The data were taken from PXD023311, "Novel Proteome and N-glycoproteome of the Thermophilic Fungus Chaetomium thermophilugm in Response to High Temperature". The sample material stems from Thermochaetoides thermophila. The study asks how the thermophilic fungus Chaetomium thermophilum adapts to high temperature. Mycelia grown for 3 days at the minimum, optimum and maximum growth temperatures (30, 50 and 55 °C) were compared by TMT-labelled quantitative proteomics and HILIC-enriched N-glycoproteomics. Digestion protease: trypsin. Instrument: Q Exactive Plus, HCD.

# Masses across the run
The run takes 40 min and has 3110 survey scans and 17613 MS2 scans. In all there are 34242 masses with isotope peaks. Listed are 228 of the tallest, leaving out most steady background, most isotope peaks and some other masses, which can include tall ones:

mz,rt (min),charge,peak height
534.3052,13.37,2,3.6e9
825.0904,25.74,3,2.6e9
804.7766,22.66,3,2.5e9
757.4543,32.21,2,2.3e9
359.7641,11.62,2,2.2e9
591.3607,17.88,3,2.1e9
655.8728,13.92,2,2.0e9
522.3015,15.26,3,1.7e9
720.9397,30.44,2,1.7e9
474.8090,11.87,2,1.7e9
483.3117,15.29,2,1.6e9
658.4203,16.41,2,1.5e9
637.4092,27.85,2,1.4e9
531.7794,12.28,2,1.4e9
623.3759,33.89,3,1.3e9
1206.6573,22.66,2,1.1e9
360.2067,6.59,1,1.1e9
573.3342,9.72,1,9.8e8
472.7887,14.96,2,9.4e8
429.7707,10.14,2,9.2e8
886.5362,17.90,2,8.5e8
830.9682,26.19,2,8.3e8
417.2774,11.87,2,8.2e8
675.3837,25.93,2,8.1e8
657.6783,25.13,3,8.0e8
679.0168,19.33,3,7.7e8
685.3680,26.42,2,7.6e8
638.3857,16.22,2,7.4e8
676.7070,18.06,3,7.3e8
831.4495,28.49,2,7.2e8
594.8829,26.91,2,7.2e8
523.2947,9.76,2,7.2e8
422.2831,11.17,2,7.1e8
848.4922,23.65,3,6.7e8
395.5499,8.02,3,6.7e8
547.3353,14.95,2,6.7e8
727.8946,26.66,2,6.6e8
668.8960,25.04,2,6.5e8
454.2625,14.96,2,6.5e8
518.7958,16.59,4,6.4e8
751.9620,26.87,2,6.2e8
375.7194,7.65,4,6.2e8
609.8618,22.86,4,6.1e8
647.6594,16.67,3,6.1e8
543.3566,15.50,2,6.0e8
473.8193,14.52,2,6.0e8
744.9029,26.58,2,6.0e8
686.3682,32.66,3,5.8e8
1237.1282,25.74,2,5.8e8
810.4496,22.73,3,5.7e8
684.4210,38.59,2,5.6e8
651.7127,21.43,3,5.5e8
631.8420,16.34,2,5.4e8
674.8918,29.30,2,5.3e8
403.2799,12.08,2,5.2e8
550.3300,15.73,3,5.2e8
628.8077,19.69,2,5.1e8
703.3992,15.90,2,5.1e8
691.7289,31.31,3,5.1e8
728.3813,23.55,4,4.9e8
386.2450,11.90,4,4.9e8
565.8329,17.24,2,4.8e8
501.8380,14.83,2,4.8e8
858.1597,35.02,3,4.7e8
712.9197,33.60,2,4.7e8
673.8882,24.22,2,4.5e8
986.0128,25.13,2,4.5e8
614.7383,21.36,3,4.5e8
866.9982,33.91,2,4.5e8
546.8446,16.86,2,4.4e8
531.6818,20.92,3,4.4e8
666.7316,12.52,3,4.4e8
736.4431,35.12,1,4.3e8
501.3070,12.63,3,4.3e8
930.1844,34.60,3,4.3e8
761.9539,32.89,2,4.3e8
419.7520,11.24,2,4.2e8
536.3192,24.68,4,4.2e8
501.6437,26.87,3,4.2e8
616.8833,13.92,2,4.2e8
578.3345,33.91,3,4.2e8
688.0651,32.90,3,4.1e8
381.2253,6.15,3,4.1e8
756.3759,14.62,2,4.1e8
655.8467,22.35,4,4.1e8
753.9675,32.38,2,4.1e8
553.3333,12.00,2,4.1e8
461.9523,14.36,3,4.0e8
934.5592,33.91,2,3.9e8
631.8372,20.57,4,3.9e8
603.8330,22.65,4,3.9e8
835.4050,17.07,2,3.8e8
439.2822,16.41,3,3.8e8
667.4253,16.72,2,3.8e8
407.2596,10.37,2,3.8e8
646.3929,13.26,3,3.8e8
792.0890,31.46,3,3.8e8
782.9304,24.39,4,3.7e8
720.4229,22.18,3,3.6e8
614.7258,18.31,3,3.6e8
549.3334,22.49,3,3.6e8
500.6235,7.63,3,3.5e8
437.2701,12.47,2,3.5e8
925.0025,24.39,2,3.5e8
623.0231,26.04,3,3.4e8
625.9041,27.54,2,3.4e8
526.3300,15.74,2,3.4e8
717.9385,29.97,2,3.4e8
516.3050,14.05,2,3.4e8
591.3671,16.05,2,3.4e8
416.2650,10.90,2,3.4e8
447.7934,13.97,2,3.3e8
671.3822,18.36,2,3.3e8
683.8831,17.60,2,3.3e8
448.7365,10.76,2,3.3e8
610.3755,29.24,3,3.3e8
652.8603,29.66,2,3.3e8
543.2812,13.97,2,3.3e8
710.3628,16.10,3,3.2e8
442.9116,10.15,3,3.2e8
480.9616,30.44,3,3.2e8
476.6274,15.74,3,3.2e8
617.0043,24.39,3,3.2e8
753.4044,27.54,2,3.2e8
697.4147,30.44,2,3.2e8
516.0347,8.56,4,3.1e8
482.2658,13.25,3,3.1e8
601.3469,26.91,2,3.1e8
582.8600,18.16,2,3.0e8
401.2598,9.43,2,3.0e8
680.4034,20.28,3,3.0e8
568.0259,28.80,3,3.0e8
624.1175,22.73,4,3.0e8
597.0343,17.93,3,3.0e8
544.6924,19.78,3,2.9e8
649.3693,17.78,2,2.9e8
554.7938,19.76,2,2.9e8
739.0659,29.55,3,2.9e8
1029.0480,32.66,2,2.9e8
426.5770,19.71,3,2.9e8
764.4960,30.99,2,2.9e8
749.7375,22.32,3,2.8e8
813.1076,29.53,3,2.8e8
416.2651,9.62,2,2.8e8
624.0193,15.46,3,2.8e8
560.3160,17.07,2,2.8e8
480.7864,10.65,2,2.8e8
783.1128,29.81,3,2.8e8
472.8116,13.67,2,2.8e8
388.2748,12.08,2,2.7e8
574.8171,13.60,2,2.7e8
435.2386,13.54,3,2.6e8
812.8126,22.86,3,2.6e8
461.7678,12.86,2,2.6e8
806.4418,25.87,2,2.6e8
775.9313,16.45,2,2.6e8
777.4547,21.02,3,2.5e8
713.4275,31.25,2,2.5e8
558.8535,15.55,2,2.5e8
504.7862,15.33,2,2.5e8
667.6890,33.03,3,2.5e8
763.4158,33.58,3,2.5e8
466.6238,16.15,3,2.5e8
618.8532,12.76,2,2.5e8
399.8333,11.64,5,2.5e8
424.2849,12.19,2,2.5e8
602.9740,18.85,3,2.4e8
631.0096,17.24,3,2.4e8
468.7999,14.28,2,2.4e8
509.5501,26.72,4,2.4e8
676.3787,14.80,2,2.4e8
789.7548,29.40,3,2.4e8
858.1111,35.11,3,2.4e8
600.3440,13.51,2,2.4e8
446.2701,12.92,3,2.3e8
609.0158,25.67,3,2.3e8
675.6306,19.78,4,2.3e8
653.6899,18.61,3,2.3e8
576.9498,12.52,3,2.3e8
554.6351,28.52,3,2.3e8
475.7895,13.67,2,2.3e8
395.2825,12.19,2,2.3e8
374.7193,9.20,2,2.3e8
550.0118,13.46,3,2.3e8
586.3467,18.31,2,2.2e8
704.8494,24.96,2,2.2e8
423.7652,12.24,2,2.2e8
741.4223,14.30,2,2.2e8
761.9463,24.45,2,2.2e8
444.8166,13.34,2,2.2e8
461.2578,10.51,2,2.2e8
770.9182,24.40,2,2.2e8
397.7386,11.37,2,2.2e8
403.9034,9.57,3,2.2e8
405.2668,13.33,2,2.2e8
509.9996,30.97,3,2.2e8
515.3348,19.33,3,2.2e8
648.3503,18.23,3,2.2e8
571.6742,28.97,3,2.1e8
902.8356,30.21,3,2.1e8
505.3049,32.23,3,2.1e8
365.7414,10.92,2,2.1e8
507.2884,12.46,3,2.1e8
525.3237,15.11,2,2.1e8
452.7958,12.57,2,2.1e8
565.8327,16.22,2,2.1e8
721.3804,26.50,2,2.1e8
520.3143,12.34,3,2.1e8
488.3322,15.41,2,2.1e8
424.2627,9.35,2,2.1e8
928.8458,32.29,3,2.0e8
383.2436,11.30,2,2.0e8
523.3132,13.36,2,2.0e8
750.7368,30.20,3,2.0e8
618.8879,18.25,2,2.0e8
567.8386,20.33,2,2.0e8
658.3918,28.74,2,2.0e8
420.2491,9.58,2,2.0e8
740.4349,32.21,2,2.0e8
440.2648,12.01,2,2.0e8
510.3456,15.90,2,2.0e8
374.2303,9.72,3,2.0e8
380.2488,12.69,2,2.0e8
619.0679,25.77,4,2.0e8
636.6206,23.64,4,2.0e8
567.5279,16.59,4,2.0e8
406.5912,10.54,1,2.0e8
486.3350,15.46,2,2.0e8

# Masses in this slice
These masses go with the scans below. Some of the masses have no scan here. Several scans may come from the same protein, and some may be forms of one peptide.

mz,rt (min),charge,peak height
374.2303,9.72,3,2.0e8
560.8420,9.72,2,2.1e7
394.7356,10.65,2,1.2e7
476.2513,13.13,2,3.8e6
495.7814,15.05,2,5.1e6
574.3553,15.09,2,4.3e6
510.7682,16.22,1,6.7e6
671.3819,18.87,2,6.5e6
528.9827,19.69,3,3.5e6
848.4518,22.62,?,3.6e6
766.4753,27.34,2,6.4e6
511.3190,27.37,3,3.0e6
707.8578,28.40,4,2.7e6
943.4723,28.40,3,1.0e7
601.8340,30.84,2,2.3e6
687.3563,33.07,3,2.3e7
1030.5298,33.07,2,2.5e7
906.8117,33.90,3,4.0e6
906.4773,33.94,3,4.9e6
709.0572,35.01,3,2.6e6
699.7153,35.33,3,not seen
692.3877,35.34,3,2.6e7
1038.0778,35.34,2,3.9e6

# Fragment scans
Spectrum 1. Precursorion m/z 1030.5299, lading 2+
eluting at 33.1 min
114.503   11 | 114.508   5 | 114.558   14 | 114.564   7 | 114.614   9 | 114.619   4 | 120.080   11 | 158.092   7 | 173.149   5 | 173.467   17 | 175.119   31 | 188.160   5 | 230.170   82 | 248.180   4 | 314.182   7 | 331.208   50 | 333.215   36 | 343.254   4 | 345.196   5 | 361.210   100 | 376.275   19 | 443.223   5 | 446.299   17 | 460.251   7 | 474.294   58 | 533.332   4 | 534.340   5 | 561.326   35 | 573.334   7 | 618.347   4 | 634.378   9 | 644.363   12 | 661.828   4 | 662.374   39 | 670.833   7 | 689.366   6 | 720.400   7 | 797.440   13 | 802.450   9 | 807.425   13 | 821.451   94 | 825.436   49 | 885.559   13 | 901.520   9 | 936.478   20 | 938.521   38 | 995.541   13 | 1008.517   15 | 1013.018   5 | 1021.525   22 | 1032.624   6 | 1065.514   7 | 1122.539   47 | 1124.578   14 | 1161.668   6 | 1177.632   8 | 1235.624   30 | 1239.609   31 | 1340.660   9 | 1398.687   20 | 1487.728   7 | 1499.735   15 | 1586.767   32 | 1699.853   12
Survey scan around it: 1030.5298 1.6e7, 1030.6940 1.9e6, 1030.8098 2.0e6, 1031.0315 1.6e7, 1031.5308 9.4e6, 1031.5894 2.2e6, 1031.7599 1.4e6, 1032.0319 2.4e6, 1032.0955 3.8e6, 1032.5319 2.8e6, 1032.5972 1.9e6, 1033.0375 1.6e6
Top hit: [TMT6plex]-MISTYLGEDTFLEGVR
Conf.: secure
Source protein: Aminopeptidase (CTHT_0067310, G0SGR7, Chaetomium thermophilum)
Peaks accounted for:
mz,ion
175.119,y1
331.208,y3
460.251,y4
573.334,y5
720.400,y6
821.451,y7
936.478,y8
1065.514,y9
1122.539,y10
1235.624,y11
1398.687,y12
1499.735,y13
1586.767,y14
1699.853,y15
361.210,b1
474.294,b2
561.326,b3
662.374,b4
825.436,b5
938.521,b6
995.541,b7
1124.578,b8
1239.609,b9
1340.660,b10
1487.728,b11
158.092,y1-NH3
314.182,y3-NH3
443.223,y4-NH3
644.363,b4-H2O
807.425,b5-H2O
333.215,a1
446.299,a2
533.332,a3
634.378,a4
797.440,a5
1021.525,prec-H2O 2+
120.080,immonium F
230.170,whole tag

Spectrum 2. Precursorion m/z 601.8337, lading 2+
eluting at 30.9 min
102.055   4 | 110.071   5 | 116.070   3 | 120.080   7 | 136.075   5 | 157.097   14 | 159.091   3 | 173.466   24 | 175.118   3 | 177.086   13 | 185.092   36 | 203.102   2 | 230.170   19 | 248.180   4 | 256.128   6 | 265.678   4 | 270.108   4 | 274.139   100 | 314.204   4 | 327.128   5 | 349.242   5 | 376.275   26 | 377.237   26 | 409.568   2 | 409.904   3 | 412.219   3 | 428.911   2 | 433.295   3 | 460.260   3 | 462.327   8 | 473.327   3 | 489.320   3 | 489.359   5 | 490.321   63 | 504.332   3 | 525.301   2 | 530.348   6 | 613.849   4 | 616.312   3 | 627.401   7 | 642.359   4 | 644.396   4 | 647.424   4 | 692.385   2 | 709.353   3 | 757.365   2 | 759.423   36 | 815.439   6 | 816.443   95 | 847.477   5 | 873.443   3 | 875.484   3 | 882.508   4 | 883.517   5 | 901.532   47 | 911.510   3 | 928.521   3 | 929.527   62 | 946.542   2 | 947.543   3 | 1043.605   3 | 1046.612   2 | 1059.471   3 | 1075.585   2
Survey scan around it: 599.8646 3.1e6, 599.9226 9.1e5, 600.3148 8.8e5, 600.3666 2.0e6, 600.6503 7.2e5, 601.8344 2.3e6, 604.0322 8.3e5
Top hit: [TMT6plex]-FLPGDGLPSA
Conf.: probable
Source protein: chitinase (CTHT_0037570, G0S7Z7, Chaetomium thermophilum)
Peaks accounted for:
mz,ion
177.086,y2
274.139,y3
377.237,b1
490.321,b2
644.396,b4
759.423,b5
816.443,b6
929.527,b7
256.128,y3-H2O
911.510,b7-H2O
349.242,a1
462.327,a2
901.532,a7
157.097,PS-CO internal
185.092,PS internal
270.108,PGD internal
327.128,PGDG internal
120.080,immonium F
230.170,whole tag

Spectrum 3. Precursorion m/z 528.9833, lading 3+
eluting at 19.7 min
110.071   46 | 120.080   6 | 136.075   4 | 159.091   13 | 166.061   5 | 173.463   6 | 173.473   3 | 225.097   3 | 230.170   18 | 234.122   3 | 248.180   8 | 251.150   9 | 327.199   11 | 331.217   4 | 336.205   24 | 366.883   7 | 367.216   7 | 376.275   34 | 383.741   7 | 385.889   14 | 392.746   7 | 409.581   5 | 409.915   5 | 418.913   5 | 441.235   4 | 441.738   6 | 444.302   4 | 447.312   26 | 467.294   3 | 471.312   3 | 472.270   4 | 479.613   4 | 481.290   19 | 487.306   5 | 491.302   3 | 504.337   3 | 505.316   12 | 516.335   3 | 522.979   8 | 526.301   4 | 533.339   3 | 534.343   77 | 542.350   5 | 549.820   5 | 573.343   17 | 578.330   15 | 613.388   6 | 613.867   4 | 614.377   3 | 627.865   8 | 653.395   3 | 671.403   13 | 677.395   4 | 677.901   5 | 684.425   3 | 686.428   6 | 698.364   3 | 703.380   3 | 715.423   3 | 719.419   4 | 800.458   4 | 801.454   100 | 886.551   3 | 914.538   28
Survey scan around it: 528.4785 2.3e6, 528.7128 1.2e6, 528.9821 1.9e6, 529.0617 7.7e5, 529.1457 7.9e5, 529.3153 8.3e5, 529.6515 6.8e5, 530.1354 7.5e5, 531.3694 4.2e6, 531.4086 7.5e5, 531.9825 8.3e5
Top hit: [TMT6plex]-TLEIDIHSAK[TMT6plex]
Conf.: secure
Source protein: Aminopeptidase (CTHT_0067310, G0SGR7, Chaetomium thermophilum)
Peaks accounted for:
mz,ion
376.275,y1
447.312,y2
534.343,y3
671.403,y4
336.205,y4 2+
392.746,y5 2+
627.865,y9 2+
418.913,y9 3+
331.217,b1
444.302,b2
573.343,b3
686.428,b4
801.454,b5
914.538,b6
526.301,b7 2+
516.335,y3-H2O
653.395,y4-H2O
327.199,y4-H2O 2+
383.741,y5-H2O 2+
522.979,prec-H2O 3+
225.097,HS internal
251.150,IH internal
110.071,immonium H
230.170,whole tag

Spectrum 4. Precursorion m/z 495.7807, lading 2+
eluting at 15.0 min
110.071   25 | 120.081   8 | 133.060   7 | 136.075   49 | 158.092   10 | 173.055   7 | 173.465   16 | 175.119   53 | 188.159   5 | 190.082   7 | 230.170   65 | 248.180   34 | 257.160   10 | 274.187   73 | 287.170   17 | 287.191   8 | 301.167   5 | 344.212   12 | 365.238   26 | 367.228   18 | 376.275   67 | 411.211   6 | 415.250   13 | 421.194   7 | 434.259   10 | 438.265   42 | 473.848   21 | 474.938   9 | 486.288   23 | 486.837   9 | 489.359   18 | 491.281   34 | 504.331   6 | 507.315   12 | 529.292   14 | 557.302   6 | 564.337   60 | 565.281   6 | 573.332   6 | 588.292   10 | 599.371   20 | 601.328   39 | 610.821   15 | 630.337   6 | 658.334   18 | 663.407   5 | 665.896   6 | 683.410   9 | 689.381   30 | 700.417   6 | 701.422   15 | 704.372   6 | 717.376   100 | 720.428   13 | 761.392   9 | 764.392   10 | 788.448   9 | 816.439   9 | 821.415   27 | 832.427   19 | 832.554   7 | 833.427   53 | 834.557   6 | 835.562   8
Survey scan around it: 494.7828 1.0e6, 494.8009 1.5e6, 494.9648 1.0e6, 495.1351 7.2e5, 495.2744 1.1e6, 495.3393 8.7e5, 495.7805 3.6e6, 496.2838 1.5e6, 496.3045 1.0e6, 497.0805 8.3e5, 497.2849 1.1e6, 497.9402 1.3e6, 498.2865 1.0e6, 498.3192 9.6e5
Top hit: [TMT6plex]-GFGPEVR
Conf.: uncertain
Source protein: Glutamyl-tRNA(Gln) amidotransferase subunit A, mitochondrial (CTHT_0013200, G0S1D4, Chaetomium thermophilum), if the peptide is right
Peaks accounted for:
mz,ion
175.119,y1
274.187,y2
557.302,y5
704.372,y6
287.191,b1
434.259,b2
491.281,b3
717.376,b5
816.439,b6
158.092,y1-NH3
257.160,y2-NH3
689.381,a5
788.448,a6
120.081,immonium F
230.170,whole tag

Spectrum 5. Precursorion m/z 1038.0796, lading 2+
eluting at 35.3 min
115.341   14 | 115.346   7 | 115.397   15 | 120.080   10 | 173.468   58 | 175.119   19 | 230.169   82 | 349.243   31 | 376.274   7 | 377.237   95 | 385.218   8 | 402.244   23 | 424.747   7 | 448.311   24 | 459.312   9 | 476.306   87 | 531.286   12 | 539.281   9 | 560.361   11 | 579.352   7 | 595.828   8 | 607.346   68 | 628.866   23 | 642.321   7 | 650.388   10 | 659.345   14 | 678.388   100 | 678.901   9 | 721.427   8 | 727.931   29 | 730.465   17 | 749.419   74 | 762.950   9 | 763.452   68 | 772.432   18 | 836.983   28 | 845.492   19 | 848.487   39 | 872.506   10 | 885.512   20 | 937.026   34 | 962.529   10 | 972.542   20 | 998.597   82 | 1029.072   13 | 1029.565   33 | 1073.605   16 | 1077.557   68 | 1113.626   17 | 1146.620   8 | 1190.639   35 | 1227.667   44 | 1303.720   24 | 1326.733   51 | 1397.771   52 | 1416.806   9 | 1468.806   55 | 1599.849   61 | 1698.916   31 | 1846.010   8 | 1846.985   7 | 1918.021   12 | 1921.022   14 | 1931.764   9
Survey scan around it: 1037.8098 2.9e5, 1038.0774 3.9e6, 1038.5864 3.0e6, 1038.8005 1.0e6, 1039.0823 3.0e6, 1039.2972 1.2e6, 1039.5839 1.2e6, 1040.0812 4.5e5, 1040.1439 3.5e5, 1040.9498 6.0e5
Top hit: [TMT6plex]-FVMAAVNDIIIQENLR
Conf.: secure
Source protein: Uncharacterized protein (CTHT_0022920, G0S4I2, Chaetomium thermophilum)
Peaks accounted for:
mz,ion
175.119,y1
402.244,y3
531.286,y4
659.345,y5
772.432,y6
885.512,y7
998.597,y8
1113.626,y9
1227.667,y10
1326.733,y11
1397.771,y12
1468.806,y13
1599.849,y14
1698.916,y15
377.237,b1
476.306,b2
607.346,b3
678.388,b4
749.419,b5
848.487,b6
962.529,b7
1077.557,b8
1190.639,b9
1303.720,b10
1416.806,b11
385.218,y3-NH3
642.321,y5-NH3
349.243,a1
448.311,a2
579.352,a3
650.388,a4
721.427,a5
1029.072,prec-H2O 2+
1029.565,prec-NH3 2+
120.080,immonium F
230.169,whole tag

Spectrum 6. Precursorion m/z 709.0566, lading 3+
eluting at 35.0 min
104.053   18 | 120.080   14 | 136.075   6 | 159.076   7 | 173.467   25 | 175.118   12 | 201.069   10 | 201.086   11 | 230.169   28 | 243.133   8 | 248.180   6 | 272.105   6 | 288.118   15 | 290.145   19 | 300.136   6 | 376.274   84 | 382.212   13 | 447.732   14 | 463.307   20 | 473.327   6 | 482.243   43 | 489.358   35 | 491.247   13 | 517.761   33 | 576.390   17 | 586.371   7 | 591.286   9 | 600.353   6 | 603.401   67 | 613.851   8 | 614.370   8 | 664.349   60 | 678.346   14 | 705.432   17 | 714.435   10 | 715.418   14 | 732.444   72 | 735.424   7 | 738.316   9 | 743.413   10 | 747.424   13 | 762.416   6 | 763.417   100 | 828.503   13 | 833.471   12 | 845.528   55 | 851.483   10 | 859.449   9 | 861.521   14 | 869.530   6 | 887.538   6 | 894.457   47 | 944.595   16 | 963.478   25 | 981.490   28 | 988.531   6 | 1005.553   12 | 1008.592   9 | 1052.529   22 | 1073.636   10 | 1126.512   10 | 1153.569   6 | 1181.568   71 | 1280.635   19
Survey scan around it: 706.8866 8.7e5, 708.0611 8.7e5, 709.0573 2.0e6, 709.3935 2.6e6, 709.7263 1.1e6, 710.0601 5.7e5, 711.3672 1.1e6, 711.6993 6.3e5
Top hit: [TMT6plex]-GTFEVMSAEVLENLK[TMT6plex]
Conf.: secure
Source protein: Transcription factor domain-containing protein (CTHT_0031020, G0S479, Chaetomium thermophilum)
Peaks accounted for:
mz,ion
376.274,y1
489.358,y2
603.401,y3
732.444,y4
845.528,y5
944.595,y6
1073.636,y7
664.349,b4
763.417,b5
894.457,b6
981.490,b7
1052.529,b8
1181.568,b9
1280.635,b10
586.371,y3-NH3
714.435,y4-H2O
715.418,y4-NH3
828.503,y5-NH3
963.478,b7-H2O
735.424,a5
1153.569,a9
159.076,SA internal
201.086,AE internal
243.133,LE internal
288.118,SAE internal
104.053,immonium M
120.080,immonium F
230.169,whole tag

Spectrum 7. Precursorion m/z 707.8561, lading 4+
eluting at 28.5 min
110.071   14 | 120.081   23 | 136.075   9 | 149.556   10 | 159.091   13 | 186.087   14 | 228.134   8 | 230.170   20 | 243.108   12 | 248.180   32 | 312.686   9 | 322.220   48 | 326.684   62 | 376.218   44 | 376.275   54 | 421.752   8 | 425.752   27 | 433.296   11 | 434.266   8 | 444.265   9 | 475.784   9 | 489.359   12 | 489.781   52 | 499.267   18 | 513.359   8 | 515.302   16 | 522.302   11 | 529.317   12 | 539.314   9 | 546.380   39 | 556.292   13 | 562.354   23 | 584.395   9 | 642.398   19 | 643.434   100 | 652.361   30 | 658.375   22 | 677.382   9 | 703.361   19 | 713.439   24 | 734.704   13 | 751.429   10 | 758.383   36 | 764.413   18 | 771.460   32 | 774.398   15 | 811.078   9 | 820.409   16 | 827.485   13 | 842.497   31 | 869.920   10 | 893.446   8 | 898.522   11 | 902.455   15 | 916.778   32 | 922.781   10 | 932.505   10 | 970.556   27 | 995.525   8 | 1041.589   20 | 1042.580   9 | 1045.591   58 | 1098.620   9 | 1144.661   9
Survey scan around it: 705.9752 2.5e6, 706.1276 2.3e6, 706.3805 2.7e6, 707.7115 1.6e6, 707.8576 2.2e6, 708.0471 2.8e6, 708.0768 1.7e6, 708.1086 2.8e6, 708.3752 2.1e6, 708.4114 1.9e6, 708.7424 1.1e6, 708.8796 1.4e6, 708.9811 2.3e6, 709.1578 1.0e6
Top hit: [TMT6plex]-ADILANATNATGSSNTGFESDWK[TMT6plex]
Conf.: probable
Source protein: Uncharacterized protein (CTHT_0069290, G0SHA3, Chaetomium thermophilum)
Peaks accounted for:
mz,ion
376.275,y1
562.354,y2
677.382,y3
764.413,y4
529.317,b3
642.398,b4
713.439,b5
827.485,b6
898.522,b7
703.361,prec-H2O 4+
120.081,immonium F
159.091,immonium W
230.170,whole tag

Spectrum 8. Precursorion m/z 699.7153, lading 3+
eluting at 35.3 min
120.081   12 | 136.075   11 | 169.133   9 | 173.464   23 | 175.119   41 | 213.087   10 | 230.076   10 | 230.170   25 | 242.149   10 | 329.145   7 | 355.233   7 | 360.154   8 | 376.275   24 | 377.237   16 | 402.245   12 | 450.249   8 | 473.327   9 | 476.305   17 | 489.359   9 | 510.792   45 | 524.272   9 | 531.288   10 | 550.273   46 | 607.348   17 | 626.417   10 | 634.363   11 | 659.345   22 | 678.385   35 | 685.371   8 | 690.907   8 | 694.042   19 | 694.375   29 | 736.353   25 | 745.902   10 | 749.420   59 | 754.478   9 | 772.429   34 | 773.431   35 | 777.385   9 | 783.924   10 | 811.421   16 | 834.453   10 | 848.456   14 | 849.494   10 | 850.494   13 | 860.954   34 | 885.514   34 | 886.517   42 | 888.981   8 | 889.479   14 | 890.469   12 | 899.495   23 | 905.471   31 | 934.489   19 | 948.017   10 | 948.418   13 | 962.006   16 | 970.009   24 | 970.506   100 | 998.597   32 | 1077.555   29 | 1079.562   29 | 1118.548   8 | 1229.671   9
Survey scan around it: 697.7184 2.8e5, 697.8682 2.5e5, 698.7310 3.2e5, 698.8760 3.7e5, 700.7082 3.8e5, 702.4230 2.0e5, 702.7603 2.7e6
Compared with scan 5, this peptide measures about 21.98 Da heavier. The peaks in common include scan 5's b5, y1, y3, y4, y5, y6, y7 and y8.
Top hit: [TMT6plex]-FVMAAVNDIIIQENLR plus a sodium ion in place of a proton (+21.982 Da), site not determined
Conf.: probable
Source protein: Uncharacterized protein (CTHT_0022920, G0S4I2, Chaetomium thermophilum)
Peaks accounted for:
mz,ion
175.119,y1
402.245,y3
531.288,y4
659.345,y5
772.429,y6
885.514,y7
998.597,y8
745.902,y13 2+
811.421,y14 2+
860.954,y15 2+
377.237,b1
476.305,b2
607.348,b3
678.385,b4
749.420,b5
694.042,prec-NH3 3+
242.149,AAV internal
355.233,IIQ internal
120.081,immonium F
230.170,whole tag
694.375,prec-NH3 3+ M+1

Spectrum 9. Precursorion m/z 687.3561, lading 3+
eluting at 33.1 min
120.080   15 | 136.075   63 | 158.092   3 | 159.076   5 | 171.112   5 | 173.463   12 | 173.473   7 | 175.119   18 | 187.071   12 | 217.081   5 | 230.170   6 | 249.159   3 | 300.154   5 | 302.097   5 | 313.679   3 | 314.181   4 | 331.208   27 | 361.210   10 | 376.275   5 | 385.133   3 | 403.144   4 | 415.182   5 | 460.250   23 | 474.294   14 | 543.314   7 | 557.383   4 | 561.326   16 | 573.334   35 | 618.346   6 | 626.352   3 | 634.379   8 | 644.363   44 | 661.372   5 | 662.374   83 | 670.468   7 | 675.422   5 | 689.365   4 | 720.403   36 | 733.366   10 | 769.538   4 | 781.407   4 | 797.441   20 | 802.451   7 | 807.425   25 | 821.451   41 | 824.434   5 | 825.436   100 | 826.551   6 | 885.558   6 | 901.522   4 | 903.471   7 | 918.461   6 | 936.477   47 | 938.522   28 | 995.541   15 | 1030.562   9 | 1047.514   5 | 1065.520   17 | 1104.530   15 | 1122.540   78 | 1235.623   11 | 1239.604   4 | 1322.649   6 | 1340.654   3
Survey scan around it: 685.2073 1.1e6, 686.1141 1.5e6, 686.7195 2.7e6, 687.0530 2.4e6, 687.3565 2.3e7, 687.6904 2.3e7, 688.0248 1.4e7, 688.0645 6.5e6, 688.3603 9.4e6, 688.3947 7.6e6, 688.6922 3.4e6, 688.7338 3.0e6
Same neutral mass as scan 1, at another charge and at about the same time. Shared peaks include scan 1's y4, y5, y6, y7, y8, y9, y10 and y11.
Top hit: [TMT6plex]-MISTYLGEDTFLEGVR
Conf.: secure
Source protein: Aminopeptidase (CTHT_0067310, G0SGR7, Chaetomium thermophilum)
Peaks accounted for:
mz,ion
175.119,y1
331.208,y3
460.250,y4
573.334,y5
720.403,y6
821.451,y7
936.477,y8
1065.520,y9
1122.540,y10
1235.623,y11
361.210,b1
474.294,b2
561.326,b3
662.374,b4
825.436,b5
938.522,b6
995.541,b7
1239.604,b9
1340.654,b10
158.092,y1-NH3
314.181,y3-NH3
918.461,y8-H2O
1047.514,y9-H2O
1104.530,y10-H2O
543.314,b3-H2O
644.363,b4-H2O
807.425,b5-H2O
1322.649,b10-H2O
634.379,a4
797.441,a5
159.076,GE-CO internal
171.112,LG internal
187.071,GE internal
217.081,DT internal
300.154,LGE internal
302.097,GED internal
403.144,GEDT internal
415.182,LGED internal
120.080,immonium F
136.075,immonium Y
230.170,whole tag

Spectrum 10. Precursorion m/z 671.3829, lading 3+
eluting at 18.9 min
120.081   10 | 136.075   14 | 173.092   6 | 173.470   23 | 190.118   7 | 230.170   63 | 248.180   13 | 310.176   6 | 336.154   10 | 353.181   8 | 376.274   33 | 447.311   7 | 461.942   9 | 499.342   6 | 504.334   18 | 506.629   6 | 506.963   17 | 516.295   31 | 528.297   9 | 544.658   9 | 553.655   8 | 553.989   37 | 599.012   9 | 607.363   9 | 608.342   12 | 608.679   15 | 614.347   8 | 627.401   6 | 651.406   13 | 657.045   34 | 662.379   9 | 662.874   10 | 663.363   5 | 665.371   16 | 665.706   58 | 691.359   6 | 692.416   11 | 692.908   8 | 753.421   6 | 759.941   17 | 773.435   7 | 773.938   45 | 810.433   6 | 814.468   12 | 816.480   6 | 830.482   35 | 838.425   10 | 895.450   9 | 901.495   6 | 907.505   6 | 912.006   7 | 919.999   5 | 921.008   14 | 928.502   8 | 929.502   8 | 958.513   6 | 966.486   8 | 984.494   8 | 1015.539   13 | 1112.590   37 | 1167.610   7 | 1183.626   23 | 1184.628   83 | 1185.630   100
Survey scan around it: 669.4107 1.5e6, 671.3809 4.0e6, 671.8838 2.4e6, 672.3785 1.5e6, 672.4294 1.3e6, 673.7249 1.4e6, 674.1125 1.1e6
Top hit: no confident match

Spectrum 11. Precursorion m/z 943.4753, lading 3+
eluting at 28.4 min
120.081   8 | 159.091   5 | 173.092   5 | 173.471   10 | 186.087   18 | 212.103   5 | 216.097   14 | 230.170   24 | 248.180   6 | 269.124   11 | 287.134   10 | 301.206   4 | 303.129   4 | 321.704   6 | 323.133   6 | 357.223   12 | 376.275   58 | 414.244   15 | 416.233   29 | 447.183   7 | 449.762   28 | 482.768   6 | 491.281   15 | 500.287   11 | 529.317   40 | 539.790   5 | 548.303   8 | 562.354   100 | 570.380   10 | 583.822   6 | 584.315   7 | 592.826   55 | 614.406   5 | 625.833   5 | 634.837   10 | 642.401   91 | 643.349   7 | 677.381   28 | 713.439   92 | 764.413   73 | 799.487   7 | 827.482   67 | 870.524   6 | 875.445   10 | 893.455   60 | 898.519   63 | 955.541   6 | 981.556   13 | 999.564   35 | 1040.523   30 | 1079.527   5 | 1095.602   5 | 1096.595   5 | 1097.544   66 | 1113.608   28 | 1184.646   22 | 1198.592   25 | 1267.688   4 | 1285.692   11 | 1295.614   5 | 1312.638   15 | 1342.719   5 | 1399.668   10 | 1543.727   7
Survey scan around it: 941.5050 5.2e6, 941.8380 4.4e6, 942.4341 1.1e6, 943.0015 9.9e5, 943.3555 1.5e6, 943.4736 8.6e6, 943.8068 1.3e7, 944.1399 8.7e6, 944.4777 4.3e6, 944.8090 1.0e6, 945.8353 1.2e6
Same neutral mass as scan 7, at another charge and at about the same time. The peaks in common include scan 7's b4, b5, b6, b7, y1, y2, y3 and y4.
Top hit: [TMT6plex]-ADILANATNATGSSNTGFESDWK[TMT6plex]
Conf.: secure
Source protein: Uncharacterized protein (CTHT_0069290, G0SHA3, Chaetomium thermophilum)
Peaks accounted for:
mz,ion
376.275,y1
562.354,y2
677.381,y3
764.413,y4
893.455,y5
1040.523,y6
1097.544,y7
1198.592,y8
1312.638,y9
1399.668,y10
1543.727,y12
301.206,b1
416.233,b2
529.317,b3
642.401,b4
713.439,b5
827.482,b6
898.519,b7
999.564,b8
1113.608,b9
1184.646,b10
1285.692,b11
1342.719,b12
875.445,y5-H2O
1079.527,y7-H2O
1295.614,y9-NH3
981.556,b8-H2O
1095.602,b9-H2O
1267.688,b11-H2O
614.406,a4
799.487,a6
870.524,a7
173.092,AT internal
186.087,AN internal
216.097,TN internal
269.124,NAT-H2O internal
287.134,NAT internal
303.129,SNT internal
120.081,immonium F
159.091,immonium W
230.170,whole tag
1096.595,b9-H2O M+1

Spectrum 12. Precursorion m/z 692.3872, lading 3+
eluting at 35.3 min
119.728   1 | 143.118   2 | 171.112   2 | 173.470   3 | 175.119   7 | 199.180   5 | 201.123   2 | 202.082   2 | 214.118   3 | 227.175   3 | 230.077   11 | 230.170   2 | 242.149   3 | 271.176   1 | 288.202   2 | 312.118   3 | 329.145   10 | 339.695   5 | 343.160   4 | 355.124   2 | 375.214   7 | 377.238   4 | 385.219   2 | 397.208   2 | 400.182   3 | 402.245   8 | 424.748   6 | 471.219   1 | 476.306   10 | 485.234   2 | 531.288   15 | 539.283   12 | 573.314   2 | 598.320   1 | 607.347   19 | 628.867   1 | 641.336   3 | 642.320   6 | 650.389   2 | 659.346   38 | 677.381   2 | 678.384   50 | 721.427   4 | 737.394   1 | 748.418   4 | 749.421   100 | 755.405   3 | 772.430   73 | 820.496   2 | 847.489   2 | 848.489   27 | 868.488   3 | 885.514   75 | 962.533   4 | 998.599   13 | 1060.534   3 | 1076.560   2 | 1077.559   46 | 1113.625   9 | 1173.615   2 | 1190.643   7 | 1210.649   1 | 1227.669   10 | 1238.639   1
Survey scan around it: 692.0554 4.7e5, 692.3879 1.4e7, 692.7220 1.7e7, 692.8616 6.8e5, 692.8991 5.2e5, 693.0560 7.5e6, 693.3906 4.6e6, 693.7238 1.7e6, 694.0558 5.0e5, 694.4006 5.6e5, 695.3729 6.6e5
Same neutral mass as scan 5, at another charge and at about the same time. Shared peaks include that scan's y3, y4, y5, y6, y7, y8, y9 and y10.
Top hit: [TMT6plex]-FVMAAVNDIIIQENLR
Conf.: secure
Source protein: Uncharacterized protein (CTHT_0022920, G0S4I2, Chaetomium thermophilum)
Peaks accounted for:
mz,ion
175.119,y1
288.202,y2
402.245,y3
531.288,y4
659.346,y5
772.430,y6
885.514,y7
998.599,y8
1113.625,y9
1227.669,y10
377.238,b1
476.306,b2
607.347,b3
678.384,b4
749.421,b5
848.489,b6
962.533,b7
1077.559,b8
1190.643,b9
271.176,y2-NH3
385.219,y3-NH3
641.336,y5-H2O
642.320,y5-NH3
755.405,y6-NH3
868.488,y7-NH3
1210.649,y10-NH3
1060.534,b8-NH3
1173.615,b9-NH3
650.389,a4
721.427,a5
820.496,a6
143.118,AV-CO internal
171.112,AV internal
199.180,II-CO internal
202.082,ND-CO internal
214.118,VN internal
227.175,II internal
230.077,ND internal
242.149,IQ internal
329.145,VND internal
343.160,NDI internal
400.182,AVND internal
485.234,IQEN internal
230.170,whole tag

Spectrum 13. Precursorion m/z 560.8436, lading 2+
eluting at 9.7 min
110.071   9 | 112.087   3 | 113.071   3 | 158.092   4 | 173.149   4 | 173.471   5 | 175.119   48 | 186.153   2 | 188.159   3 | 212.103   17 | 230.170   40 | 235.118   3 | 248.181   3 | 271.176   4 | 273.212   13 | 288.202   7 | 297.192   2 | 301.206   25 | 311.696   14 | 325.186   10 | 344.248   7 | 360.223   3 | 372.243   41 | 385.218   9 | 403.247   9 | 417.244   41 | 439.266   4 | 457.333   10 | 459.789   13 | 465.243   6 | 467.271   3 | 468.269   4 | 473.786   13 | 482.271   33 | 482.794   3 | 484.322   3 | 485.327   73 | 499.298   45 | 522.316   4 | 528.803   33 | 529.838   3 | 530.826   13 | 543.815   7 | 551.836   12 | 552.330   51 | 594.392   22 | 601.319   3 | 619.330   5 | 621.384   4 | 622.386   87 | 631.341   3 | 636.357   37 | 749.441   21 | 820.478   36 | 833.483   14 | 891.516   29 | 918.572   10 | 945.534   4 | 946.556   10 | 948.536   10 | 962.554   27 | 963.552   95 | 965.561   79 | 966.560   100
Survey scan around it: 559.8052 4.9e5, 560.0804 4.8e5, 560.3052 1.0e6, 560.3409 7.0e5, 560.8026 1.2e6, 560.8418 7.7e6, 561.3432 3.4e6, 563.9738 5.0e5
Top hit: [TMT6plex]-AAIHPNIR
Conf.: secure
Source protein: Aminopeptidase (CTHT_0067310, G0SGR7, Chaetomium thermophilum)
Peaks accounted for:
mz,ion
175.119,y1
288.202,y2
499.298,y4
636.357,y5
749.441,y6
820.478,y7
301.206,b1
372.243,b2
485.327,b3
622.386,b4
311.696,b4 2+
360.223,b5 2+
833.483,b6
417.244,b6 2+
473.786,b7 2+
158.092,y1-NH3
271.176,y2-NH3
385.218,y3-NH3
482.271,y4-NH3
619.330,y5-NH3
273.212,a1
344.248,a2
457.333,a3
594.392,a4
551.836,prec-H2O 2+
552.330,prec-NH3 2+
212.103,PN internal
235.118,HP internal
325.186,PNI internal
110.071,immonium H
112.087,immonium R-NH3
230.170,whole tag

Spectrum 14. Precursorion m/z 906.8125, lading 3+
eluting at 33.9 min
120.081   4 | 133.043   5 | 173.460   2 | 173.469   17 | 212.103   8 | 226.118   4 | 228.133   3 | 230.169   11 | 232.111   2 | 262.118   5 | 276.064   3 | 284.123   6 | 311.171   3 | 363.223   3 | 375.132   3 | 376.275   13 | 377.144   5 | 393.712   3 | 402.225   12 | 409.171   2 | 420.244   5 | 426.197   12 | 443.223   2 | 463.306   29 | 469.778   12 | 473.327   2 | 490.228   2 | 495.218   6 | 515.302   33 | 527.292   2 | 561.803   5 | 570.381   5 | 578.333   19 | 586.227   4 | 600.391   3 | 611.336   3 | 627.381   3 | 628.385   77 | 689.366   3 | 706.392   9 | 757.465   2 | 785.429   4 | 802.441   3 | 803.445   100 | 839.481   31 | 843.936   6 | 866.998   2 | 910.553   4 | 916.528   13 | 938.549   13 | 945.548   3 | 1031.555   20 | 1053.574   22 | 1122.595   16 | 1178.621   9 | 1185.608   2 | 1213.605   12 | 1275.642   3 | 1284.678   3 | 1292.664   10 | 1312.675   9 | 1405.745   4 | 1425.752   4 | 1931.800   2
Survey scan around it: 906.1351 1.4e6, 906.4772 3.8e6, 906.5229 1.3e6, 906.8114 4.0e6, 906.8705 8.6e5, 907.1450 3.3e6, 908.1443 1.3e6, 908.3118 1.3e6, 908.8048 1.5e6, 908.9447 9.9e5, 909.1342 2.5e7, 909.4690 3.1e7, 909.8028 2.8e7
Top hit: [TMT6plex]-GLDIPNVDC[Carbamidomethyl]VLNFDLPQDSK[TMT6plex] isolated at M+1
Conf.: secure
Source protein: ATP-dependent rRNA helicase rrp3-like protein (CTHT_0035960, G0S731, Chaetomium thermophilum)
Peaks accounted for:
mz,ion
376.275,y1
463.306,y2
578.333,y3
706.392,y4
803.445,y5
402.225,y5 2+
916.528,y6
1031.555,y7
1178.621,y8
1292.664,y9
1405.745,y10
515.302,b3
628.385,b4
839.481,b6
938.549,b7
1053.574,b8
1213.605,b9
1312.675,b10
1425.752,b11
689.366,y4-NH3
785.429,y5-H2O
393.712,y5-NH3 2+
1275.642,y9-NH3
600.391,a4
910.553,a7
1185.608,a9
1284.678,a10
212.103,PN internal
226.118,PQ internal
228.133,LN internal
262.118,NF internal
276.064,DC[Carbamidomethyl] internal
311.171,PNV internal
375.132,VDC[Carbamidomethyl] internal
377.144,NFD internal
426.197,PNVD internal
490.228,LNFD internal
586.227,PNVDC[Carbamidomethyl] internal
120.081,immonium F
133.043,immonium C(cam)
230.169,whole tag

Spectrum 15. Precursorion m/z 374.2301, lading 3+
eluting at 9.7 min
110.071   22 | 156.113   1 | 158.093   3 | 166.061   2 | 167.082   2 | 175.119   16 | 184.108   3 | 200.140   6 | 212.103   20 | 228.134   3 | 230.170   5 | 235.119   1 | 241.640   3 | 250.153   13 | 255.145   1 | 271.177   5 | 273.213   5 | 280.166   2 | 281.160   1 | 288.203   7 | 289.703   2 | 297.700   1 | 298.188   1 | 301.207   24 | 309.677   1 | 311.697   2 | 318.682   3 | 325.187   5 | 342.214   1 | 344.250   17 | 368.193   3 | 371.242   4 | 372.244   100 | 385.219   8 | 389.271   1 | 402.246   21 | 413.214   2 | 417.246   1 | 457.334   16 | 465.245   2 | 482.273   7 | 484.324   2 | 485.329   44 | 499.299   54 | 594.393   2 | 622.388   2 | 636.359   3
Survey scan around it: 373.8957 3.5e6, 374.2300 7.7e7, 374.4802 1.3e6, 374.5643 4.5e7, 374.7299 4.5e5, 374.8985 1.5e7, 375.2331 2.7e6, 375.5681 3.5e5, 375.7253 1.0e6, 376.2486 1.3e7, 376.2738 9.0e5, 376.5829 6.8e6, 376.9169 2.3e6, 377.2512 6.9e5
Same neutral mass as scan 13, at another charge and at about the same time. Shared peaks include that scan's b3, b4, b4 2+, b6 2+, y1, y2, y4 and y5.
Top hit: [TMT6plex]-AAIHPNIR
Conf.: secure
Source protein: Aminopeptidase (CTHT_0067310, G0SGR7, Chaetomium thermophilum)
Peaks accounted for:
mz,ion
175.119,y1
288.203,y2
402.246,y3
499.299,y4
250.153,y4 2+
636.359,y5
318.682,y5 2+
301.207,b1
372.244,b2
485.329,b3
622.388,b4
311.697,b4 2+
417.246,b6 2+
158.093,y1-NH3
271.177,y2-NH3
385.219,y3-NH3
482.273,y4-NH3
241.640,y4-NH3 2+
273.213,a1
344.250,a2
457.334,a3
594.393,a4
184.108,PN-CO internal
200.140,NI-CO internal
212.103,PN internal
228.134,NI internal
235.119,HP internal
325.187,PNI internal
110.071,immonium H
230.170,whole tag

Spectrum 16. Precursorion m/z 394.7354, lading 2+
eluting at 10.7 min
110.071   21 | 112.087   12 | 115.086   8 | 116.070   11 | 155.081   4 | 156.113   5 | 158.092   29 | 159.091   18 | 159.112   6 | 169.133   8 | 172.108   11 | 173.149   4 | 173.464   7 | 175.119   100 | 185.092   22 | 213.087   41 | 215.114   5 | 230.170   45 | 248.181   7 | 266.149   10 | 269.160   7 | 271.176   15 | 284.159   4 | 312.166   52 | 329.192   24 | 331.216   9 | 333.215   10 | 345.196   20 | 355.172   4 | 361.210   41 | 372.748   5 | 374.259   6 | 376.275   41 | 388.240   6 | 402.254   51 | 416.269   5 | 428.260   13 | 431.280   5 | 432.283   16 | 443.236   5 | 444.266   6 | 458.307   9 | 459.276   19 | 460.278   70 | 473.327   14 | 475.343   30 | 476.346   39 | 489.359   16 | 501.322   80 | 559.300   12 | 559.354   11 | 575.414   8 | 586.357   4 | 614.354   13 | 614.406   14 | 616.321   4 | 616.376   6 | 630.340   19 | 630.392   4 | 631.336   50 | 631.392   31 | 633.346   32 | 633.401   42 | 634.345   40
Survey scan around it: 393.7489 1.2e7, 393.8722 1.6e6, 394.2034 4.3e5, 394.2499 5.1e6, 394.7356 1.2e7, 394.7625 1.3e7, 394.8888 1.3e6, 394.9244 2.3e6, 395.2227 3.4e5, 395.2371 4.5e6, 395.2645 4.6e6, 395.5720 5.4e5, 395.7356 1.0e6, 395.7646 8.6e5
Top hit: unassigned

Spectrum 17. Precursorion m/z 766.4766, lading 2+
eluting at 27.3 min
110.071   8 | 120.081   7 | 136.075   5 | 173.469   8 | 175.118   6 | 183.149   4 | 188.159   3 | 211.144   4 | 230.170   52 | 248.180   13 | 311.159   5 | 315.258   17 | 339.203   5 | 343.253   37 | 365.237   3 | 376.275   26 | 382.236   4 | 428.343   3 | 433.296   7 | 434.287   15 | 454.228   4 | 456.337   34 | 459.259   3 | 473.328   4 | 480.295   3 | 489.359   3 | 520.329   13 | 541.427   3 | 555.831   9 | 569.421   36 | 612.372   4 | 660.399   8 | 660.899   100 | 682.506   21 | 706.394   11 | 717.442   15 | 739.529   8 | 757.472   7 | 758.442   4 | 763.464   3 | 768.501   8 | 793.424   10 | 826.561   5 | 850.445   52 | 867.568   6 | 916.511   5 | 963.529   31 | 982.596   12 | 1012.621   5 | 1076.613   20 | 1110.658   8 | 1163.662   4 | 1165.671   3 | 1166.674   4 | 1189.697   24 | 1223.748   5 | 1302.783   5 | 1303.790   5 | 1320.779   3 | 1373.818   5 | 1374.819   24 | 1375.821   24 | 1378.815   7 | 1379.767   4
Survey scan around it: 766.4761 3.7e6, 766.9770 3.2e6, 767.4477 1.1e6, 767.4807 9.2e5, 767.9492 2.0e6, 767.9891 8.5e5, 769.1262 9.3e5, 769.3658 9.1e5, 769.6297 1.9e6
Top hit: [TMT6plex]-ILLLGSGESGK[TMT6plex]
Conf.: secure
Source protein: a variant or close relative of Uncharacterized protein (CTHT_0022920, G0S4I2, Chaetomium thermophilum)
Peaks accounted for:
mz,ion
376.275,y1
433.296,y2
520.329,y3
706.394,y5
793.424,y6
850.445,y7
963.529,y8
1076.613,y9
1189.697,y10
343.253,b1
456.337,b2
569.421,b3
682.506,b4
739.529,b5
826.561,b6
1012.621,b8
315.258,a1
428.343,a2
541.427,a3
757.472,prec-H2O 2+
230.170,whole tag

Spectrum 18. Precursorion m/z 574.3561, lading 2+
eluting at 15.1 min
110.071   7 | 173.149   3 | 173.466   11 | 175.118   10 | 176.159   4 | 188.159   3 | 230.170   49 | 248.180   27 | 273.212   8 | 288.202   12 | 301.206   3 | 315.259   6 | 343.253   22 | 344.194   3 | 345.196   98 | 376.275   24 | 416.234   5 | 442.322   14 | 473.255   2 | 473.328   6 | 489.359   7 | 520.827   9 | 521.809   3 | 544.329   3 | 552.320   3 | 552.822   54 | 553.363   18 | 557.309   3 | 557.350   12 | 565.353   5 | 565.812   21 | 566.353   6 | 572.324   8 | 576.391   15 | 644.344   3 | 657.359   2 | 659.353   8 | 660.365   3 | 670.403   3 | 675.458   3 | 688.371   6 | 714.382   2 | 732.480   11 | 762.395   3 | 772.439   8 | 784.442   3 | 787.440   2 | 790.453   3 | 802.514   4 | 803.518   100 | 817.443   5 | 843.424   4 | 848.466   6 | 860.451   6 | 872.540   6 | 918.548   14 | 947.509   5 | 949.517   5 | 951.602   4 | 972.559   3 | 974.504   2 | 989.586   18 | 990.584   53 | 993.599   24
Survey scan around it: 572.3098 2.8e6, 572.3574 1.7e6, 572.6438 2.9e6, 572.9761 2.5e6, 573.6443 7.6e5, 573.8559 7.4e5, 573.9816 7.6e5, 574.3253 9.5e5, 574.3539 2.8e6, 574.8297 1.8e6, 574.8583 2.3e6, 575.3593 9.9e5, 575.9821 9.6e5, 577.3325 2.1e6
Top hit: [TMT6plex]-GADVSLK[TMT6plex]
Conf.: uncertain
Source protein: Uncharacterized protein (CTHT_0042950, G0SAN9, Chaetomium thermophilum), if the peptide is right
Peaks accounted for:
mz,ion
376.275,y1
489.359,y2
576.391,y3
675.458,y4
473.255,b3
572.324,b4
659.353,b5
772.439,b6
544.329,a4
565.353,prec-H2O 2+
230.170,whole tag

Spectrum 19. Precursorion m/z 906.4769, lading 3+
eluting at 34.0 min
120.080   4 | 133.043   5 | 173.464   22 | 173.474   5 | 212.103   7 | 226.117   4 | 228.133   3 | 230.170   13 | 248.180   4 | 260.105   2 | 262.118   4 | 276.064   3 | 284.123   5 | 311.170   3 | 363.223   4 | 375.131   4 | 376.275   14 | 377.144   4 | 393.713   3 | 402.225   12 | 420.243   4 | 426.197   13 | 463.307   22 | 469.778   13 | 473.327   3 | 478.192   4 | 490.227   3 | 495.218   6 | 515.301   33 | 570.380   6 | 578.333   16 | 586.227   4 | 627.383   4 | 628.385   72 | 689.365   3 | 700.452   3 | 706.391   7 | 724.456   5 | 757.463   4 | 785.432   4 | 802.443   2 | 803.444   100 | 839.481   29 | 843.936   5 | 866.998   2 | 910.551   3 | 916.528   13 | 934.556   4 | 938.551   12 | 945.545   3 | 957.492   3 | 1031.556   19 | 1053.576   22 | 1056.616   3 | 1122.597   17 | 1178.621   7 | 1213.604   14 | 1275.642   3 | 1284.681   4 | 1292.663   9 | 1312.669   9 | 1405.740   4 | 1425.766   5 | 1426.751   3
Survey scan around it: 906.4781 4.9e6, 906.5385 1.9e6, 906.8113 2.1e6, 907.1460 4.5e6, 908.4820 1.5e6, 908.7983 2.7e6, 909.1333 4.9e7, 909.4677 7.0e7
Top hit: [TMT6plex]-GLDIPNVDC[Carbamidomethyl]VLNFDLPQDSK[TMT6plex]
Conf.: secure
Source protein: ATP-dependent rRNA helicase rrp3-like protein (CTHT_0035960, G0S731, Chaetomium thermophilum)
Peaks accounted for:
mz,ion
376.275,y1
463.307,y2
578.333,y3
706.391,y4
803.444,y5
402.225,y5 2+
916.528,y6
1031.556,y7
1178.621,y8
1292.663,y9
1405.740,y10
515.301,b3
628.385,b4
839.481,b6
938.551,b7
1053.576,b8
1213.604,b9
1312.669,b10
1425.766,b11
689.365,y4-NH3
785.432,y5-H2O
393.713,y5-NH3 2+
1275.642,y9-NH3
910.551,a7
1284.681,a10
212.103,PN internal
226.117,PQ internal
228.133,LN internal
260.105,C[Carbamidomethyl]V internal
262.118,NF internal
276.064,DC[Carbamidomethyl] internal
311.170,PNV internal
375.131,VDC[Carbamidomethyl] internal
377.144,NFD internal
426.197,PNVD internal
490.227,LNFD internal
586.227,PNVDC[Carbamidomethyl] internal
120.080,immonium F
133.043,immonium C(cam)
230.170,whole tag

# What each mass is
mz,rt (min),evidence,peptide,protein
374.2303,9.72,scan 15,[TMT6plex]-AAIHPNIR,Aminopeptidase (G0SGR7)
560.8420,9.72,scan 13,[TMT6plex]-AAIHPNIR,Aminopeptidase (G0SGR7)
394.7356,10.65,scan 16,unassigned,-
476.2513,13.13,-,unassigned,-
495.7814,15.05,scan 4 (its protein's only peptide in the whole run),[TMT6plex]-GFGPEVR (only a guess),"Glutamyl-tRNA(Gln) amidotransferase subunit A, mitochondrial (G0S1D4), if the peptide is right (rests on one peptide)"
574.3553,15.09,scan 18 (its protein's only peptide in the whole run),[TMT6plex]-GADVSLK[TMT6plex] (only a guess),"Uncharacterized protein (G0SAN9), if the peptide is right (rests on one peptide)"
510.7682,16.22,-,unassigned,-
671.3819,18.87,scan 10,unassigned,-
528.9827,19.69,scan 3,[TMT6plex]-TLEIDIHSAK[TMT6plex],Aminopeptidase (G0SGR7)
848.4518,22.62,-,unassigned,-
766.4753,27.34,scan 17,[TMT6plex]-ILLLGSGESGK[TMT6plex],a variant or close relative of Uncharacterized protein (G0S4I2)
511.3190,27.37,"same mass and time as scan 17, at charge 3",[TMT6plex]-ILLLGSGESGK[TMT6plex],a variant or close relative of Uncharacterized protein (G0S4I2)
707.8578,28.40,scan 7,[TMT6plex]-ADILANATNATGSSNTGFESDWK[TMT6plex],Uncharacterized protein (G0SHA3)
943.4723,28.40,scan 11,[TMT6plex]-ADILANATNATGSSNTGFESDWK[TMT6plex],Uncharacterized protein (G0SHA3)
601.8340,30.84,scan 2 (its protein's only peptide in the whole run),[TMT6plex]-FLPGDGLPSA,chitinase (G0S7Z7) (rests on one peptide)
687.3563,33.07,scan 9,[TMT6plex]-MISTYLGEDTFLEGVR,Aminopeptidase (G0SGR7)
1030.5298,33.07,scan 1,[TMT6plex]-MISTYLGEDTFLEGVR,Aminopeptidase (G0SGR7)
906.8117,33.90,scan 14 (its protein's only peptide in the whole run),[TMT6plex]-GLDIPNVDC[Carbamidomethyl]VLNFDLPQDSK[TMT6plex] isolated at M+1,ATP-dependent rRNA helicase rrp3-like protein (G0S731) (rests on one peptide)
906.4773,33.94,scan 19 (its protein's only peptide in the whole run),[TMT6plex]-GLDIPNVDC[Carbamidomethyl]VLNFDLPQDSK[TMT6plex],ATP-dependent rRNA helicase rrp3-like protein (G0S731) (rests on one peptide)
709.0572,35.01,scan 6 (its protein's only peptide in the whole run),[TMT6plex]-GTFEVMSAEVLENLK[TMT6plex],Transcription factor domain-containing protein (G0S479) (rests on one peptide)
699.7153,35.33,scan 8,[TMT6plex]-FVMAAVNDIIIQENLR with a sodium ion in place of a proton (+21.982 Da) (unlocalised),Uncharacterized protein (G0S4I2)
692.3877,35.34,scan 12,[TMT6plex]-FVMAAVNDIIIQENLR,Uncharacterized protein (G0S4I2)
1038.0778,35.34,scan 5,[TMT6plex]-FVMAAVNDIIIQENLR,Uncharacterized protein (G0S4I2)

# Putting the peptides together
- Scans 1, 3, 9, 13 and 15: 3 peptides of Aminopeptidase (CTHT_0067310, G0SGR7, Chaetomium thermophilum). These scans cover residues 65-74, 419-434 and 706-713 of its 885 residues.
- Scans 5, 8, 12 and 17: 2 peptides of Uncharacterized protein (CTHT_0022920, G0S4I2, Chaetomium thermophilum) or of its close relatives.